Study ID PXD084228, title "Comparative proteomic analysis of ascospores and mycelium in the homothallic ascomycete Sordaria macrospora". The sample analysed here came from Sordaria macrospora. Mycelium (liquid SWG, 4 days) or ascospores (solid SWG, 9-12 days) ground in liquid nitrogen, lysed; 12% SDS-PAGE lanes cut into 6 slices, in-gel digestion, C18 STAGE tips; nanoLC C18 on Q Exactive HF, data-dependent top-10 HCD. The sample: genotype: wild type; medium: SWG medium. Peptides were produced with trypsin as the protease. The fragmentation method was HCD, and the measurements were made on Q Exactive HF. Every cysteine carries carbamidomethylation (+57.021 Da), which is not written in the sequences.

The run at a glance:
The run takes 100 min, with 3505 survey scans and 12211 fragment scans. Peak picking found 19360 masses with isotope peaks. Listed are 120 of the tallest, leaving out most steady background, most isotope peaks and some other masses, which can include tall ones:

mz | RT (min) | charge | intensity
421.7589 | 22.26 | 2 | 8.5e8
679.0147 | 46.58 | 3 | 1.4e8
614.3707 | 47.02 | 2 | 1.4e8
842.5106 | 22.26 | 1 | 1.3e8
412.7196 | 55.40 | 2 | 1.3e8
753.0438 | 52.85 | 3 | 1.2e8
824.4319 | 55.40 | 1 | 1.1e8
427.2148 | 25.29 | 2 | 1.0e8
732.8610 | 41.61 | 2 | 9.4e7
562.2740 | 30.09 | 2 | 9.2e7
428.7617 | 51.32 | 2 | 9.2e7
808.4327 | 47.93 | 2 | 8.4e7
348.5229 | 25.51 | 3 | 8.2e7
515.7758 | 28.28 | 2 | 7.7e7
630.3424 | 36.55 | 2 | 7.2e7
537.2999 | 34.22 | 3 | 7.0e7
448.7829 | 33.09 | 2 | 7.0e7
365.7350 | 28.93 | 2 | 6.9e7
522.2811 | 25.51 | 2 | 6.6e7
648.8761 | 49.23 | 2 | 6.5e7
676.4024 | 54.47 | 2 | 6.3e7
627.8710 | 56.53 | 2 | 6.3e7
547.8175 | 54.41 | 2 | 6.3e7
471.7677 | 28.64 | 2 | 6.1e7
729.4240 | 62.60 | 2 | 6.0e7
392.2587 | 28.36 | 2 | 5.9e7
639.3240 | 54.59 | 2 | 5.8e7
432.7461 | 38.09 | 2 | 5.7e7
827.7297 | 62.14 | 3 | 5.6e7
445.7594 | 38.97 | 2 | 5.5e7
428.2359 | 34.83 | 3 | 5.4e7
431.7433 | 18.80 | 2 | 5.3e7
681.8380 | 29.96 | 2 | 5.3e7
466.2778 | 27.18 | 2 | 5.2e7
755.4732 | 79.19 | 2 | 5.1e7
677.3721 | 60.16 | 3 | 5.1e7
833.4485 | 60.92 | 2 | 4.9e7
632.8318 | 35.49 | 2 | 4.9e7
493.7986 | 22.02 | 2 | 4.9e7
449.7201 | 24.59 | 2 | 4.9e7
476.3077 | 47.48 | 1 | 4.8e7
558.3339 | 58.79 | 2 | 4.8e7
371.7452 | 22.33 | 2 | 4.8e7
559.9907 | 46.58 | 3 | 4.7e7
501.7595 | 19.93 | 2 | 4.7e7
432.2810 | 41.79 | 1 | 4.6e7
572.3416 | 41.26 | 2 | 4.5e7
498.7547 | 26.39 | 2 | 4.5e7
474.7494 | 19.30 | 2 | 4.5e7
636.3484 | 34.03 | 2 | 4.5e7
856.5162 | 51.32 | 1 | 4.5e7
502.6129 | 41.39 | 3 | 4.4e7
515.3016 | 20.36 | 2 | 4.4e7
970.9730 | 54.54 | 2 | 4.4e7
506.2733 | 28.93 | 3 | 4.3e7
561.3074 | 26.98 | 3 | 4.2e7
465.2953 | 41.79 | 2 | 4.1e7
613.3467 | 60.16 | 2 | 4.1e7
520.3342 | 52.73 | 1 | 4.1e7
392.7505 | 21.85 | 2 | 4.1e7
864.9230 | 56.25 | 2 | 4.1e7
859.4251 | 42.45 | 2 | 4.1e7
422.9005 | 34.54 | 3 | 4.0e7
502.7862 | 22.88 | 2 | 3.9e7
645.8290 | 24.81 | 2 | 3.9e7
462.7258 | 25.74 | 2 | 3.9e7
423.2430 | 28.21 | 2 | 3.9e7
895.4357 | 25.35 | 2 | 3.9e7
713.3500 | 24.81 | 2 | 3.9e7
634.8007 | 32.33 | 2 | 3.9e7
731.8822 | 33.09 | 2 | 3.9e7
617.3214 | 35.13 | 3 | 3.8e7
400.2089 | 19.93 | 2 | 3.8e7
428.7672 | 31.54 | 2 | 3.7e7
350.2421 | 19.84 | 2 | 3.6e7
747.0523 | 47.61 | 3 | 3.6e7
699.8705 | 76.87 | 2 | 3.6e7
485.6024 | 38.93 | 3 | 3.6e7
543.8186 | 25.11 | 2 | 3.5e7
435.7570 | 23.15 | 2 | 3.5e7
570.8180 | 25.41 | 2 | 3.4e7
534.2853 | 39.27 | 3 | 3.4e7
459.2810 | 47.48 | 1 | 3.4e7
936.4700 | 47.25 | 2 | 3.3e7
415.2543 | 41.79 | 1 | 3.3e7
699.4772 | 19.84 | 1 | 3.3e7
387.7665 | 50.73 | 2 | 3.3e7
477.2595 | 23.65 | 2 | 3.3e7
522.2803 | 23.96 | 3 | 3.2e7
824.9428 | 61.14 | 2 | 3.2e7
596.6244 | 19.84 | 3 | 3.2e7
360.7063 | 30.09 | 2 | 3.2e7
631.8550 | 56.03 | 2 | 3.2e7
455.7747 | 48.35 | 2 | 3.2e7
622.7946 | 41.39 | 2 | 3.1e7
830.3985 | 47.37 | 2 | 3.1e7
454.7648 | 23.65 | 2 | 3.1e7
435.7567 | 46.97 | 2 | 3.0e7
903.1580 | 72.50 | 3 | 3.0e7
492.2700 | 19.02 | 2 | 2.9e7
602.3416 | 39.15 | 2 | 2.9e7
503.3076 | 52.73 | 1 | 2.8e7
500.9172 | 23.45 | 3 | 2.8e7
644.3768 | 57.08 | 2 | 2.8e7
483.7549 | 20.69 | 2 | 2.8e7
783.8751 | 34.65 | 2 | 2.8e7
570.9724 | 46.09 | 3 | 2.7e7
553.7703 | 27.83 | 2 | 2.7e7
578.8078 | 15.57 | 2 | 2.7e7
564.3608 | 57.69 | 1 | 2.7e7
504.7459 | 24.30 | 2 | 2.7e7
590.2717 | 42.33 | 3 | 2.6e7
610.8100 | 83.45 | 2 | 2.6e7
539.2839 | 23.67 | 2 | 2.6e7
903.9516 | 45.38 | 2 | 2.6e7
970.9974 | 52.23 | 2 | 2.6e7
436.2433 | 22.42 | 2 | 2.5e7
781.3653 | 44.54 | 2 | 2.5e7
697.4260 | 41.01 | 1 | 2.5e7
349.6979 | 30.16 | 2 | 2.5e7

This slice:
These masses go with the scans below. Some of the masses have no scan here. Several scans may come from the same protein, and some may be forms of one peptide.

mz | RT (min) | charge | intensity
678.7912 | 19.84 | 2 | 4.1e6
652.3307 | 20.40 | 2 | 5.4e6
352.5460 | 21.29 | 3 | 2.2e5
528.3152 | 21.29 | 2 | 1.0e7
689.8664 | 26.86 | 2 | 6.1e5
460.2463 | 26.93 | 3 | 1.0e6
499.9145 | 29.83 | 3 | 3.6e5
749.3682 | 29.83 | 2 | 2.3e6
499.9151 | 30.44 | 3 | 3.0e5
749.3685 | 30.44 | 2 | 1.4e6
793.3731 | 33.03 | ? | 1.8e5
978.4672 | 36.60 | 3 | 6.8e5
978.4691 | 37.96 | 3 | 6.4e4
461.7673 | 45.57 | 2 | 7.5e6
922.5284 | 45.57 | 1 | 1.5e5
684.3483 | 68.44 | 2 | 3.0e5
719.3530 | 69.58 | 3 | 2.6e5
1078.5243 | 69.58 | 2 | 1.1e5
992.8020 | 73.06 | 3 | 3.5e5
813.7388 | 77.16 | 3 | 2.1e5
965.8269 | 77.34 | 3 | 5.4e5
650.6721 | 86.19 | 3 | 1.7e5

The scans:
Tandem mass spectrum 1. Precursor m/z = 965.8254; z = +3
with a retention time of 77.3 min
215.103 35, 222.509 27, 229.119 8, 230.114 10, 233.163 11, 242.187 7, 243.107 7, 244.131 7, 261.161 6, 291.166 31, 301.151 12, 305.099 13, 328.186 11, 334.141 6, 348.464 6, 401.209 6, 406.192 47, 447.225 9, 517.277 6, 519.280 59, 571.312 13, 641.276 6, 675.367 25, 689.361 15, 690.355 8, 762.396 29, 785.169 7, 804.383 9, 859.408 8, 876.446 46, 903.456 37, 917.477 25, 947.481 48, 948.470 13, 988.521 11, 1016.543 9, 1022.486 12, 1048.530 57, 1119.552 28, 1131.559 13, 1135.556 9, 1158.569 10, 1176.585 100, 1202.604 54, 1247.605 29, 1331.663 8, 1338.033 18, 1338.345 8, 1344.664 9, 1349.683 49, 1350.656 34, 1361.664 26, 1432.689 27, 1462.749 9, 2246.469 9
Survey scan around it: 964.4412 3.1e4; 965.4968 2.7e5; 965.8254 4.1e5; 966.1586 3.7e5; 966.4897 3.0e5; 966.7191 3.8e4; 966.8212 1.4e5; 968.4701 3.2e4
Fragment annotation: 215.103 is b2; 229.119 is int ID; 230.114 is int GAT; 233.163 is int FI-CO; 242.187 is int IK; 243.107 is int NAG; 244.131 is int KD; 261.161 is int FI; 291.166 is y3; 301.151 is int AGAT; 328.186 is b3; 334.141 is int DAF; 406.192 is y4; 447.225 is int IDAF; 519.280 is y5; 571.312 is b5; 675.367 is y7; 762.396 is y8; 859.408 is y9-NH3; 876.446 is y9; 903.456 is b8; 947.481 is y10; 1016.543 is b9; 1048.530 is y11; 1119.552 is y12; 1131.559 is b10; 1158.569 is y13-H2O; 1176.585 is y13; 1202.604 is b11; 1247.605 is y14; 1331.663 is b12-H2O; 1344.664 is y15-NH3; 1349.683 is b12; 1361.664 is y15; 1432.689 is y16; 1462.749 is b13
Interpretation: DVIKDFGQIDAFIANAGATANSGVIDGSK via the M+1 peak
How sure: very strong, 99%
Source protein: L-xylulose reductase (SMACR_05842, A0A8S8ZL83)

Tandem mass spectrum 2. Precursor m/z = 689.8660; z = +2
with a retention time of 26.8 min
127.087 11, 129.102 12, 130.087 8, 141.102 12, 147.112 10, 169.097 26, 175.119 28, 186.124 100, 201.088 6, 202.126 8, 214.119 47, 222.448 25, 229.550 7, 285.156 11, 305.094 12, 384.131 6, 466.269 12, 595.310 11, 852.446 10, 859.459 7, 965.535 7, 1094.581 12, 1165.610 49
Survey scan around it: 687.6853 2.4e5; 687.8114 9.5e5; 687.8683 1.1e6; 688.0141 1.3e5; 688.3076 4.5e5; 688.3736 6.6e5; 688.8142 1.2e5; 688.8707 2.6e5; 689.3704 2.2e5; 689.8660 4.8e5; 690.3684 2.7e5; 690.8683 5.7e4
Fragment annotation: 129.102 is y1-H2O; 130.087 is y1-NH3; 147.112 is y1; 186.124 is a2; 201.088 is int AE; 214.119 is b2; 285.156 is b3; 466.269 is y4; 595.310 is y5; 852.446 is y7; 965.535 is y8; 1094.581 is y9; 1165.610 is y10
Interpretation: NVAELEKEYGVK
How sure: very strong, 99%
Source protein: L-xylulose reductase (SMACR_05842, A0A8S8ZL83)

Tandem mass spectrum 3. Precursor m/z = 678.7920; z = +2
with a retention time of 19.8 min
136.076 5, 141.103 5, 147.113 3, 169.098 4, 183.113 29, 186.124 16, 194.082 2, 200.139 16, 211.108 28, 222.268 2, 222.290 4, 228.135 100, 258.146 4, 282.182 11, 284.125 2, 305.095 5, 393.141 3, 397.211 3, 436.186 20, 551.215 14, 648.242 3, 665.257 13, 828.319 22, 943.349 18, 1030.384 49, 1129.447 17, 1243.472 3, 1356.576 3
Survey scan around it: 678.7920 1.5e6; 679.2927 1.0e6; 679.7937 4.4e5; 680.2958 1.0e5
Fragment annotation: 136.076 is imm Y; 147.113 is y1; 200.139 is a2; 211.108 is b2-NH3; 228.135 is b2; 258.146 is y2-H2O; 393.141 is int DYN; 397.211 is b4-NH3; 436.186 is y3; 551.215 is y4; 665.257 is y5; 828.319 is y6; 943.349 is y7; 1030.384 is y8; 1129.447 is y9; 1356.576 is parent
Interpretation: LNVSDYNDCEK
How sure: very strong, 99%
Source protein: L-xylulose reductase (SMACR_05842, A0A8S8ZL83)

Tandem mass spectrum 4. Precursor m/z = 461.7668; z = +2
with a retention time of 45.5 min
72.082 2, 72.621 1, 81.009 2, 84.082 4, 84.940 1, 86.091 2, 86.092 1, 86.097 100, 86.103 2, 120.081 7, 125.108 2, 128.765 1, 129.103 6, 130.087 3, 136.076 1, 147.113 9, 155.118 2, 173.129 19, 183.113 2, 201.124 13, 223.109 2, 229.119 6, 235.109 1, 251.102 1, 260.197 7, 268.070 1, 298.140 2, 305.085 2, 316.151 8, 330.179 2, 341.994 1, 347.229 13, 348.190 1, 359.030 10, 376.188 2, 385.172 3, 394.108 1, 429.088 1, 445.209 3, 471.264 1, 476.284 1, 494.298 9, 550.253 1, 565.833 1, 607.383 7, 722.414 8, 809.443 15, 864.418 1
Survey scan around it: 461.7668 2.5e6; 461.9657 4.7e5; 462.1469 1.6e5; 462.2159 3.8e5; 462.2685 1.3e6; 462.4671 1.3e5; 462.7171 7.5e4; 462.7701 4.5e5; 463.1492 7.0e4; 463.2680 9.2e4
Fragment annotation: 84.082 is imm K-NH3; 86.097 is imm L/I; 120.081 is imm F; 129.103 is y1-H2O; 130.087 is y1-NH3; 147.113 is y1; 173.129 is a2; 183.113 is b2-H2O; 201.124 is b2; 229.119 is int DL; 235.109 is int FS; 260.197 is y2; 298.140 is b3-H2O; 316.151 is b3; 330.179 is int LFS-H2O; 347.229 is y3; 348.190 is int LFS; 376.188 is int DLF; 476.284 is y4-H2O; 494.298 is y4; 607.383 is y5; 722.414 is y6; 809.443 is y7
Interpretation: LSDLFSLK
How sure: very strong, 99%
Source protein: L-xylulose reductase (SMACR_05842, A0A8S8ZL83)

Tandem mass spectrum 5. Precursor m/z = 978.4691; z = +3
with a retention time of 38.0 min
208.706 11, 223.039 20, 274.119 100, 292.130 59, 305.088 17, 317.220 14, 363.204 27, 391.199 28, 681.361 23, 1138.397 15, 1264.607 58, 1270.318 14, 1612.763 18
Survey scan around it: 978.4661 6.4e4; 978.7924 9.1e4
Fragment annotation: 274.119 is b3-H2O; 292.130 is b3; 317.220 is y3; 363.204 is a4; 391.199 is b4; 681.361 is y6; 1264.607 is y11; 1612.763 is y14
Interpretation: GSFVITSSM(ox)SGHIANYPQEQTSYNVAK via the M+1 peak
How sure: weak, 60%
Source protein: L-xylulose reductase (SMACR_05842, A0A8S8ZL83), if the peptide is right

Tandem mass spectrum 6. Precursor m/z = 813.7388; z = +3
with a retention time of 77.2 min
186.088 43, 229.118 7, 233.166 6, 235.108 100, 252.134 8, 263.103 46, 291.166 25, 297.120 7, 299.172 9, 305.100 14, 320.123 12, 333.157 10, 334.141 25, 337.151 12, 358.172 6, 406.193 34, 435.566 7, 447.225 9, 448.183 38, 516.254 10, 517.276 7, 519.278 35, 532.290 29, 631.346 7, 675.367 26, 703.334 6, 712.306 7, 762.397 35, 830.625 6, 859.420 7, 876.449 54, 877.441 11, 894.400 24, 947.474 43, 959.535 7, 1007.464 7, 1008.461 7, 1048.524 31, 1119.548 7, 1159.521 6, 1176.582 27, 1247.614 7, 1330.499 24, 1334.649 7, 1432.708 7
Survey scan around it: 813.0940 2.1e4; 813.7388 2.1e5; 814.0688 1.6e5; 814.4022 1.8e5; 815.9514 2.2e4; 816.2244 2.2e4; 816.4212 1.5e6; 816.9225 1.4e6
Fragment annotation: 186.088 is int GQ; 229.118 is int ID; 235.108 is a2; 263.103 is b2; 291.166 is y3; 299.172 is int GQI; 320.123 is b3; 333.157 is int FGQ; 334.141 is int DAF; 358.172 is int ATAN; 406.193 is y4; 447.225 is int IDAF; 448.183 is b4; 516.254 is y11-NH3 2+; 519.278 is y5; 675.367 is y7; 762.397 is y8; 859.420 is y9-NH3; 876.449 is y9; 894.400 is b8; 947.474 is y10; 1048.524 is y11; 1176.582 is y13; 1247.614 is y14; 1432.708 is y16
Interpretation: DFGQIDAFIANAGATANSGVIDGSK
How sure: strong, 90%
Source protein: L-xylulose reductase (SMACR_05842, A0A8S8ZL83)

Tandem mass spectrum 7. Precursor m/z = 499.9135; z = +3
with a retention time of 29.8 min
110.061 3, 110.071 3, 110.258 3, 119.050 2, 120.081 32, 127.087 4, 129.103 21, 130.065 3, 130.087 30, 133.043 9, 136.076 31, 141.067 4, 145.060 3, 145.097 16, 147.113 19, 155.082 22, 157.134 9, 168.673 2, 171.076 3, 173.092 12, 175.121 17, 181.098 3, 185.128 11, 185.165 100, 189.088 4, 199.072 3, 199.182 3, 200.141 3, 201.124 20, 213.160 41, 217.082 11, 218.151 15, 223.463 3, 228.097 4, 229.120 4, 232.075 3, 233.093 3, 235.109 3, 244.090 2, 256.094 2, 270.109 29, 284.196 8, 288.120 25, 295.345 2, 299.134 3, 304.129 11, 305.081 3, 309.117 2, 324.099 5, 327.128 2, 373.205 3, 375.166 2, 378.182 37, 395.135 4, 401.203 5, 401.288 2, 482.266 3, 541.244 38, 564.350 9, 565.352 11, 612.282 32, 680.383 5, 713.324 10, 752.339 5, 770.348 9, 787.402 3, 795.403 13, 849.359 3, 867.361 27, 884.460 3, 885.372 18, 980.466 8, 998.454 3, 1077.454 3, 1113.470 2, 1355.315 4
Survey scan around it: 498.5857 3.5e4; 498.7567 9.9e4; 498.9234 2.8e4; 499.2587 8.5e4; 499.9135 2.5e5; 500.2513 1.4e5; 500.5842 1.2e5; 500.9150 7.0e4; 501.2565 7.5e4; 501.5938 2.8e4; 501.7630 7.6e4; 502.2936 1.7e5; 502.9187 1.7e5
Fragment annotation: 129.103 is y1-H2O; 130.087 is y1-NH3; 133.043 is imm C(cam); 136.076 is imm Y; 145.097 is int AT-CO; 147.113 is y1; 155.082 is int AT-H2O; 157.134 is int IA-CO; 173.092 is int AT; 185.128 is int IA; 185.165 is a2; 189.088 is int TD-CO; 199.072 is int TD-H2O; 201.124 is y2-NH3; 213.160 is b2; 217.082 is int TD; 218.151 is y2; 229.120 is int DL; 232.075 is int CA; 235.109 is int AY; 270.109 is int ATD-H2O; 284.196 is b3; 288.120 is int ATD; 324.099 is int YC; 378.182 is y3; 395.135 is int AYC; 401.203 is int IATD; 482.266 is b5-H2O; 541.244 is y4; 612.282 is y5; 713.324 is y6; 752.339 is y7-H2O; 770.348 is y7; 867.361 is y8-H2O; 885.372 is y8; 980.466 is y9-H2O; 998.454 is y9; 1113.470 is y10
Interpretation: VIATDLN(deam)GTAYCAK
How sure: very strong, 99%
Source protein: L-xylulose reductase (SMACR_05842, A0A8S8ZL83)

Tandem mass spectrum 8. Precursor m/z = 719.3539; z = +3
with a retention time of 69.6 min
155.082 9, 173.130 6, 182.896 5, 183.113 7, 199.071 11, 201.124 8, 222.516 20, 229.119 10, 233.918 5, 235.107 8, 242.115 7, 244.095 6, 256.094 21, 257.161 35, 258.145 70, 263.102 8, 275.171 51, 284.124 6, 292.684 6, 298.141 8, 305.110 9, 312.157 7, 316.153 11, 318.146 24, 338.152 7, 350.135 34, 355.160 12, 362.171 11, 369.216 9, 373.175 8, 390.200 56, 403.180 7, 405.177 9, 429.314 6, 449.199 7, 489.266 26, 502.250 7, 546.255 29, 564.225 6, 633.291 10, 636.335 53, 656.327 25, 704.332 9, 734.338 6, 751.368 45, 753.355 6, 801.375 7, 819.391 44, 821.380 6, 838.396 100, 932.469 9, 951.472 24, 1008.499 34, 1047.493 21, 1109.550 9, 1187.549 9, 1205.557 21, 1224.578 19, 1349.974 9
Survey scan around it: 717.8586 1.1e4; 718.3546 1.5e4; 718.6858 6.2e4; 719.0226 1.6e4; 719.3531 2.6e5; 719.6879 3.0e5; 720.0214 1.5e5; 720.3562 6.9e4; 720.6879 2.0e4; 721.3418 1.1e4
Fragment annotation: 155.082 is int PG; 173.130 is int SI-CO; 183.113 is int SI-H2O; 201.124 is int SI; 229.119 is int ID; 235.107 is int DF-CO; 242.115 is int SPG; 244.095 is int DQ; 257.161 is y2-H2O; 258.145 is y2-NH3; 263.102 is int DF; 275.171 is y2; 284.124 is b3-H2O; 298.141 is int N(deam)SI-H2O; 316.153 is int N(deam)SI; 318.146 is int PGY; 350.135 is int SDF; 362.171 is int DFV; 373.175 is y3-NH3; 390.200 is y3; 403.180 is int N(deam)SIS; 405.177 is int SPGY; 489.266 is y4; 502.250 is b5; 546.255 is int PGYID; 636.335 is y5; 656.327 is b7; 734.338 is y6-NH3; 751.368 is y6; 801.375 is b8-H2O; 819.391 is b8; 821.380 is y7-NH3; 838.396 is y7; 932.469 is b9; 951.472 is y8; 1008.499 is y9; 1047.493 is b10; 1109.550 is y10; 1187.549 is b12-H2O; 1205.557 is b12; 1224.578 is y11
Interpretation: VN(deam)SISPGYIDTGLSDFVDQK
How sure: strong, 95%
Source protein: L-xylulose reductase (SMACR_05842, A0A8S8ZL83)

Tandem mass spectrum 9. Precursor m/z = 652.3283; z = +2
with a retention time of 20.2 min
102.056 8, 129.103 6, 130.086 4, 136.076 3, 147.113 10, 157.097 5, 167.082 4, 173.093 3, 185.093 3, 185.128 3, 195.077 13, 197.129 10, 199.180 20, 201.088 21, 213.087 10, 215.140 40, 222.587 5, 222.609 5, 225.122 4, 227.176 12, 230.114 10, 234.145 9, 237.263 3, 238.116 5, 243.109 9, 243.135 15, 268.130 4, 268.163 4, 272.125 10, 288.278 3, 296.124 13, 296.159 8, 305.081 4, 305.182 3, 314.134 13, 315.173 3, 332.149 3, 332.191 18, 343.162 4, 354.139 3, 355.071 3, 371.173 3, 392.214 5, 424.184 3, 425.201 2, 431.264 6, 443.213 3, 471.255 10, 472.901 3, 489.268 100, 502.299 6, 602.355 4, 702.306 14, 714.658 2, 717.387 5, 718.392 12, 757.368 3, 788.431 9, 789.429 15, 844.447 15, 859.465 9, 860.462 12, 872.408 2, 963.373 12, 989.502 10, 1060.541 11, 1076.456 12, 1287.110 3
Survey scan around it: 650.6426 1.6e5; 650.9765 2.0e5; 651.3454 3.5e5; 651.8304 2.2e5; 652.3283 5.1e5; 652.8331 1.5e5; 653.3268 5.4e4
Fragment annotation: 102.056 is a1; 129.103 is y1-H2O; 130.086 is y1-NH3; 147.113 is y1; 213.087 is b2-H2O; 234.145 is y2; 243.109 is int GNA; 305.182 is y3; 314.134 is b3-H2O; 332.149 is b3; 343.162 is int PSAS; 392.214 is y4; 471.255 is y5-H2O; 489.268 is y5; 602.355 is y6; 702.306 is b7; 844.447 is y9
Interpretation: (ac)-STTQGNAIPSASK
How sure: very strong, 99%
Source protein: L-xylulose reductase (SMACR_05842, A0A8S8ZL83)

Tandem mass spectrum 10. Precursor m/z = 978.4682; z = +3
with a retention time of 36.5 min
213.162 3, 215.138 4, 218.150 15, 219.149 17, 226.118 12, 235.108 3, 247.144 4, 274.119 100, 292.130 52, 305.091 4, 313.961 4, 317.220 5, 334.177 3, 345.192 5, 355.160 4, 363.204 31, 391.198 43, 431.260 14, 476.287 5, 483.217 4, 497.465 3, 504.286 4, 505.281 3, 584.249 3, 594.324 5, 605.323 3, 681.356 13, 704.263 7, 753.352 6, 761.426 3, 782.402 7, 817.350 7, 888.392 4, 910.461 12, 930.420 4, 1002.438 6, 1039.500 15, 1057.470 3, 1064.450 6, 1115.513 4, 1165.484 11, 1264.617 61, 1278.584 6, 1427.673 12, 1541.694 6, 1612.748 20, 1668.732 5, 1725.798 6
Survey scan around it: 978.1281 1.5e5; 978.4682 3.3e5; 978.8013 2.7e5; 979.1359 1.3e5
Fragment annotation: 215.138 is int IT; 218.150 is y2; 219.149 is int FV-CO; 226.118 is int PQ; 235.108 is int SF; 247.144 is int FV; 274.119 is b3-H2O; 292.130 is b3; 317.220 is y3; 334.177 is int SFV; 355.160 is int PQE; 363.204 is a4; 391.198 is b4; 431.260 is y4; 476.287 is a5; 483.217 is int PQEQ; 504.286 is b5; 594.324 is y5; 605.323 is b6; 681.356 is y6; 753.352 is b15 2+; 782.402 is y7; 910.461 is y8; 1039.500 is y9; 1264.617 is y11; 1427.673 is y12; 1541.694 is y13; 1612.748 is y14
Interpretation: GSFVITSSM(ox)SGHIANYPQEQTSYNVAK via the M+1 peak
How sure: very strong, 99%
Source protein: L-xylulose reductase (SMACR_05842, A0A8S8ZL83)

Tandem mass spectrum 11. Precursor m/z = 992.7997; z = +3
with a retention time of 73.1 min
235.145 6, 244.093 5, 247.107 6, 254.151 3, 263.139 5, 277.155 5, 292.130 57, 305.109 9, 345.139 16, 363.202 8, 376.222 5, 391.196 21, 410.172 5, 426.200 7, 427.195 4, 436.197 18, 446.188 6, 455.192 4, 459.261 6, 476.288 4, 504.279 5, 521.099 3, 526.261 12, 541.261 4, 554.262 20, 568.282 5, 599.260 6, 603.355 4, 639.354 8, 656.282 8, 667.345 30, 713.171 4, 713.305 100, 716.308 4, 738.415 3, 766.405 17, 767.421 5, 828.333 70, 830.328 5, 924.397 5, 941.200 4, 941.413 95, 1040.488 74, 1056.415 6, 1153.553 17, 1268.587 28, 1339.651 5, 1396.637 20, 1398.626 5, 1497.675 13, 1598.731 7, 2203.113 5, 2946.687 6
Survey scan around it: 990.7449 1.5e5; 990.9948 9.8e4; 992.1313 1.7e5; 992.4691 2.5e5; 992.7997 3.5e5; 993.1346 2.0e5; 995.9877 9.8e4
Fragment annotation: 235.145 is int YV-CO; 244.093 is int GAD; 263.139 is int YV; 277.155 is int YL; 292.130 is b3; 345.139 is int TGAD; 363.202 is a4; 376.222 is int VYL; 391.196 is b4; 426.200 is int YVY; 436.197 is y3; 526.261 is a5; 554.262 is b5; 568.282 is y10-H2O 2+; 599.260 is y4; 656.282 is y5; 667.345 is b6; 713.305 is y6; 738.415 is a7; 766.405 is b7; 828.333 is y7; 924.397 is y8-NH3; 941.413 is y8; 1040.488 is y9; 1153.553 is y10; 1268.587 is y11; 1339.651 is y12; 1396.637 is y13; 1497.675 is y14; 1598.731 is y15
Interpretation: GAYVYLVSDASSYTTGADIVIDGGYTCR via the M+2 peak
How sure: very strong, 99%
Source protein: L-xylulose reductase (SMACR_05842, A0A8S8ZL83)

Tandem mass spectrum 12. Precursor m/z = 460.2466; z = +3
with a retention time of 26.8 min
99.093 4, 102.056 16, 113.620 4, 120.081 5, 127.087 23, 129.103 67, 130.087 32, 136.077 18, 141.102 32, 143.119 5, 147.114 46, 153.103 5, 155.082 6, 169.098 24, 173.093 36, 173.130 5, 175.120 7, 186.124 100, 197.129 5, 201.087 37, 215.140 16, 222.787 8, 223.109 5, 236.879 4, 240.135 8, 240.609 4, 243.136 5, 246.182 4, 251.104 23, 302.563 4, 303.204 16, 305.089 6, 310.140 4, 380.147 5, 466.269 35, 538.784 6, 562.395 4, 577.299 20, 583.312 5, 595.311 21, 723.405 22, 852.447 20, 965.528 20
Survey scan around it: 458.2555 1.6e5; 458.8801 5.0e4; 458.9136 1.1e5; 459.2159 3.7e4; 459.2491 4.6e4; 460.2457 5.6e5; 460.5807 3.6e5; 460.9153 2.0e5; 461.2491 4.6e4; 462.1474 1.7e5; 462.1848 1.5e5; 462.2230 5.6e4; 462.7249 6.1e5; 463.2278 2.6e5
Same neutral mass as scan 2, in a different charge state and at about the same time. Shared peaks include that scan's y1, y4, y5, y7 and y8.
Fragment annotation: 102.056 is imm E; 129.103 is y1-H2O; 130.087 is y1-NH3; 136.077 is imm Y; 147.114 is y1; 173.093 is int AE-CO; 186.124 is a2; 201.087 is int AE; 215.140 is int EL-CO; 243.136 is int EL; 246.182 is y2; 303.204 is y3; 466.269 is y4; 538.784 is y9-H2O 2+; 577.299 is y5-H2O; 583.312 is y10 2+; 595.311 is y5; 723.405 is y6; 852.447 is y7; 965.528 is y8
Interpretation: NVAELEKEYGVK
How sure: very strong, 99%
Source protein: L-xylulose reductase (SMACR_05842, A0A8S8ZL83)

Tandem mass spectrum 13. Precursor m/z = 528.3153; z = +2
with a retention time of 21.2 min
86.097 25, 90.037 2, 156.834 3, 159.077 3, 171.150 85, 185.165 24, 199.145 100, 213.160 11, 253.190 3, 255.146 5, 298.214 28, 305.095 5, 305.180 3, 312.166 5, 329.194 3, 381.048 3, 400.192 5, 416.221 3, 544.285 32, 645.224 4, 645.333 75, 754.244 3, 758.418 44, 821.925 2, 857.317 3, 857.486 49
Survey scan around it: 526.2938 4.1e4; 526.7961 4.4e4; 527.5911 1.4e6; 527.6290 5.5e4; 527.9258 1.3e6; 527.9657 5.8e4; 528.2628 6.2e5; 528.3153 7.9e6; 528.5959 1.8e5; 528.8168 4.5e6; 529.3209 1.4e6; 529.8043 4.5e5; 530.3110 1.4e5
Fragment annotation: 86.097 is imm L/I; 159.077 is int TG; 171.150 is a2; 185.165 is int VI-CO; 199.145 is b2; 213.160 is int VI; 255.146 is y2-NH3; 298.214 is b3; 312.166 is y3-NH3; 329.194 is y3; 544.285 is y6; 645.333 is y7; 758.418 is y8; 857.486 is y9
Interpretation: VVVITGASGPR
How sure: very strong, 99%
Source protein: L-xylulose reductase (SMACR_05842, A0A8S8ZL83)

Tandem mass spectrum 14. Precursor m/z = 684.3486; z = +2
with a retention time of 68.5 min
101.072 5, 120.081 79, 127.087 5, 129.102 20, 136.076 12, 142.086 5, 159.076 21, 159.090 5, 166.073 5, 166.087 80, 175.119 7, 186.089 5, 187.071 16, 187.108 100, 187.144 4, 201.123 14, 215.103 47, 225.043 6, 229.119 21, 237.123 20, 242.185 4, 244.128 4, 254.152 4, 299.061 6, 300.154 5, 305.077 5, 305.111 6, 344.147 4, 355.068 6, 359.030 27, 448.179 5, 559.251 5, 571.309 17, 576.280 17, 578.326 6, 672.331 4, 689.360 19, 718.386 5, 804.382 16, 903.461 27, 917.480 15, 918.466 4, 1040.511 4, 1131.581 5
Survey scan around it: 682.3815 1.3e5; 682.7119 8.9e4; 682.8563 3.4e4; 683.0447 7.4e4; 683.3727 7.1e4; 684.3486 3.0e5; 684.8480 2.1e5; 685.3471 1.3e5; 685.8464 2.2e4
Fragment annotation: 101.072 is imm Q; 120.081 is imm F; 159.076 is int DA-CO; 166.087 is y1; 186.089 is int GQ; 187.071 is int DA; 187.108 is a2; 201.123 is int ID-CO; 215.103 is b2; 229.119 is int ID; 237.123 is y2; 242.185 is int IK; 244.128 is int KD; 300.154 is int IDA; 571.309 is b5; 718.386 is b6; 903.461 is b8; 1040.511 is y9; 1131.581 is b10
Interpretation: DVIKDFGQIDAF
How sure: very strong, 99%
Source protein: L-xylulose reductase (SMACR_05842, A0A8S8ZL83)

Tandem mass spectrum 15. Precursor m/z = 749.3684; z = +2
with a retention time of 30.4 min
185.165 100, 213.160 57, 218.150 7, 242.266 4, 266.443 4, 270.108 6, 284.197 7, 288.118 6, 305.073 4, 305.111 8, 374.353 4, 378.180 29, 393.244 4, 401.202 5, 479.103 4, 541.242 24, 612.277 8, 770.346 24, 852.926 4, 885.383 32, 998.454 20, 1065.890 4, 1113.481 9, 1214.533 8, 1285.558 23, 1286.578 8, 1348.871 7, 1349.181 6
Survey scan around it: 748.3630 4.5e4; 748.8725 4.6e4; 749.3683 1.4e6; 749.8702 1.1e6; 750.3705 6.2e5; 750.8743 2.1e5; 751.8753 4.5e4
The same neutral mass as scan 7, at another charge. Shared peaks include that scan's y2, y3, y4, y5, y7, y8, y9 and y10.
Fragment annotation: 185.165 is a2; 213.160 is b2; 218.150 is y2; 270.108 is int ATD-H2O; 284.197 is b3; 288.118 is int ATD; 378.180 is y3; 401.202 is int IATD; 541.242 is y4; 612.277 is y5; 770.346 is y7; 885.383 is y8; 998.454 is y9; 1113.481 is y10; 1214.533 is y11; 1285.558 is y12
Interpretation: VIATDLN(deam)GTAYCAK
How sure: very strong, 99%
Source protein: L-xylulose reductase (SMACR_05842, A0A8S8ZL83)

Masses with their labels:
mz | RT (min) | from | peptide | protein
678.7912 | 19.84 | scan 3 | LNVSDYNDCEK | L-xylulose reductase (A0A8S8ZL83)
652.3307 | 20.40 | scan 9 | (ac)-STTQGNAIPSASK | L-xylulose reductase (A0A8S8ZL83)
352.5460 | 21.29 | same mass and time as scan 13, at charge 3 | VVVITGASGPR | L-xylulose reductase (A0A8S8ZL83)
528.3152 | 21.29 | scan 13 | VVVITGASGPR | L-xylulose reductase (A0A8S8ZL83)
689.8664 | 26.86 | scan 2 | NVAELEKEYGVK | L-xylulose reductase (A0A8S8ZL83)
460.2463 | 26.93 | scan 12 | NVAELEKEYGVK | L-xylulose reductase (A0A8S8ZL83)
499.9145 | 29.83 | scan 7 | VIATDLN(deam)GTAYCAK | L-xylulose reductase (A0A8S8ZL83)
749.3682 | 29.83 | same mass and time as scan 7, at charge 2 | VIATDLN(deam)GTAYCAK | L-xylulose reductase (A0A8S8ZL83)
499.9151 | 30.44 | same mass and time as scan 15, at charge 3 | VIATDLN(deam)GTAYCAK | L-xylulose reductase (A0A8S8ZL83)
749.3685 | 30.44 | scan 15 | VIATDLN(deam)GTAYCAK | L-xylulose reductase (A0A8S8ZL83)
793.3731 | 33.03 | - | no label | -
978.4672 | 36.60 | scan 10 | GSFVITSSM(ox)SGHIANYPQEQTSYNVAK via the M+1 peak | L-xylulose reductase (A0A8S8ZL83)
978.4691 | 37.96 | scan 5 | GSFVITSSM(ox)SGHIANYPQEQTSYNVAK via the M+1 peak (uncertain) | L-xylulose reductase (A0A8S8ZL83), if the peptide is right
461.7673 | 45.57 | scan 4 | LSDLFSLK | L-xylulose reductase (A0A8S8ZL83)
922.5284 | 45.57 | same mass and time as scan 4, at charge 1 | LSDLFSLK | L-xylulose reductase (A0A8S8ZL83)
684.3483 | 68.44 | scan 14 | DVIKDFGQIDAF | L-xylulose reductase (A0A8S8ZL83)
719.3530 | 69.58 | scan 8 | VN(deam)SISPGYIDTGLSDFVDQK | L-xylulose reductase (A0A8S8ZL83)
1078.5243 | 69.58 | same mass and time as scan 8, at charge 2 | VN(deam)SISPGYIDTGLSDFVDQK | L-xylulose reductase (A0A8S8ZL83)
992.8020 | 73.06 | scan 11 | GAYVYLVSDASSYTTGADIVIDGGYTCR via the M+2 peak | L-xylulose reductase (A0A8S8ZL83)
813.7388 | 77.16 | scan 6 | DFGQIDAFIANAGATANSGVIDGSK | L-xylulose reductase (A0A8S8ZL83)
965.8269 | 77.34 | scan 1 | DVIKDFGQIDAFIANAGATANSGVIDGSK via the M+1 peak | L-xylulose reductase (A0A8S8ZL83)
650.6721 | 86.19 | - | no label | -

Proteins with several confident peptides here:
- Scans 1, 2, 3, 4, 6, 7, 8, 9, 10, 11, 12, 13, 14 and 15: 12 peptides of L-xylulose reductase (SMACR_05842, A0A8S8ZL83). These scans cover residues 2-22, 25-35, 66-77, 83-93, 97-125, 131-144, 156-182, 202-221 and 243-270 of its 270 residues. Scan 5 may belong here too.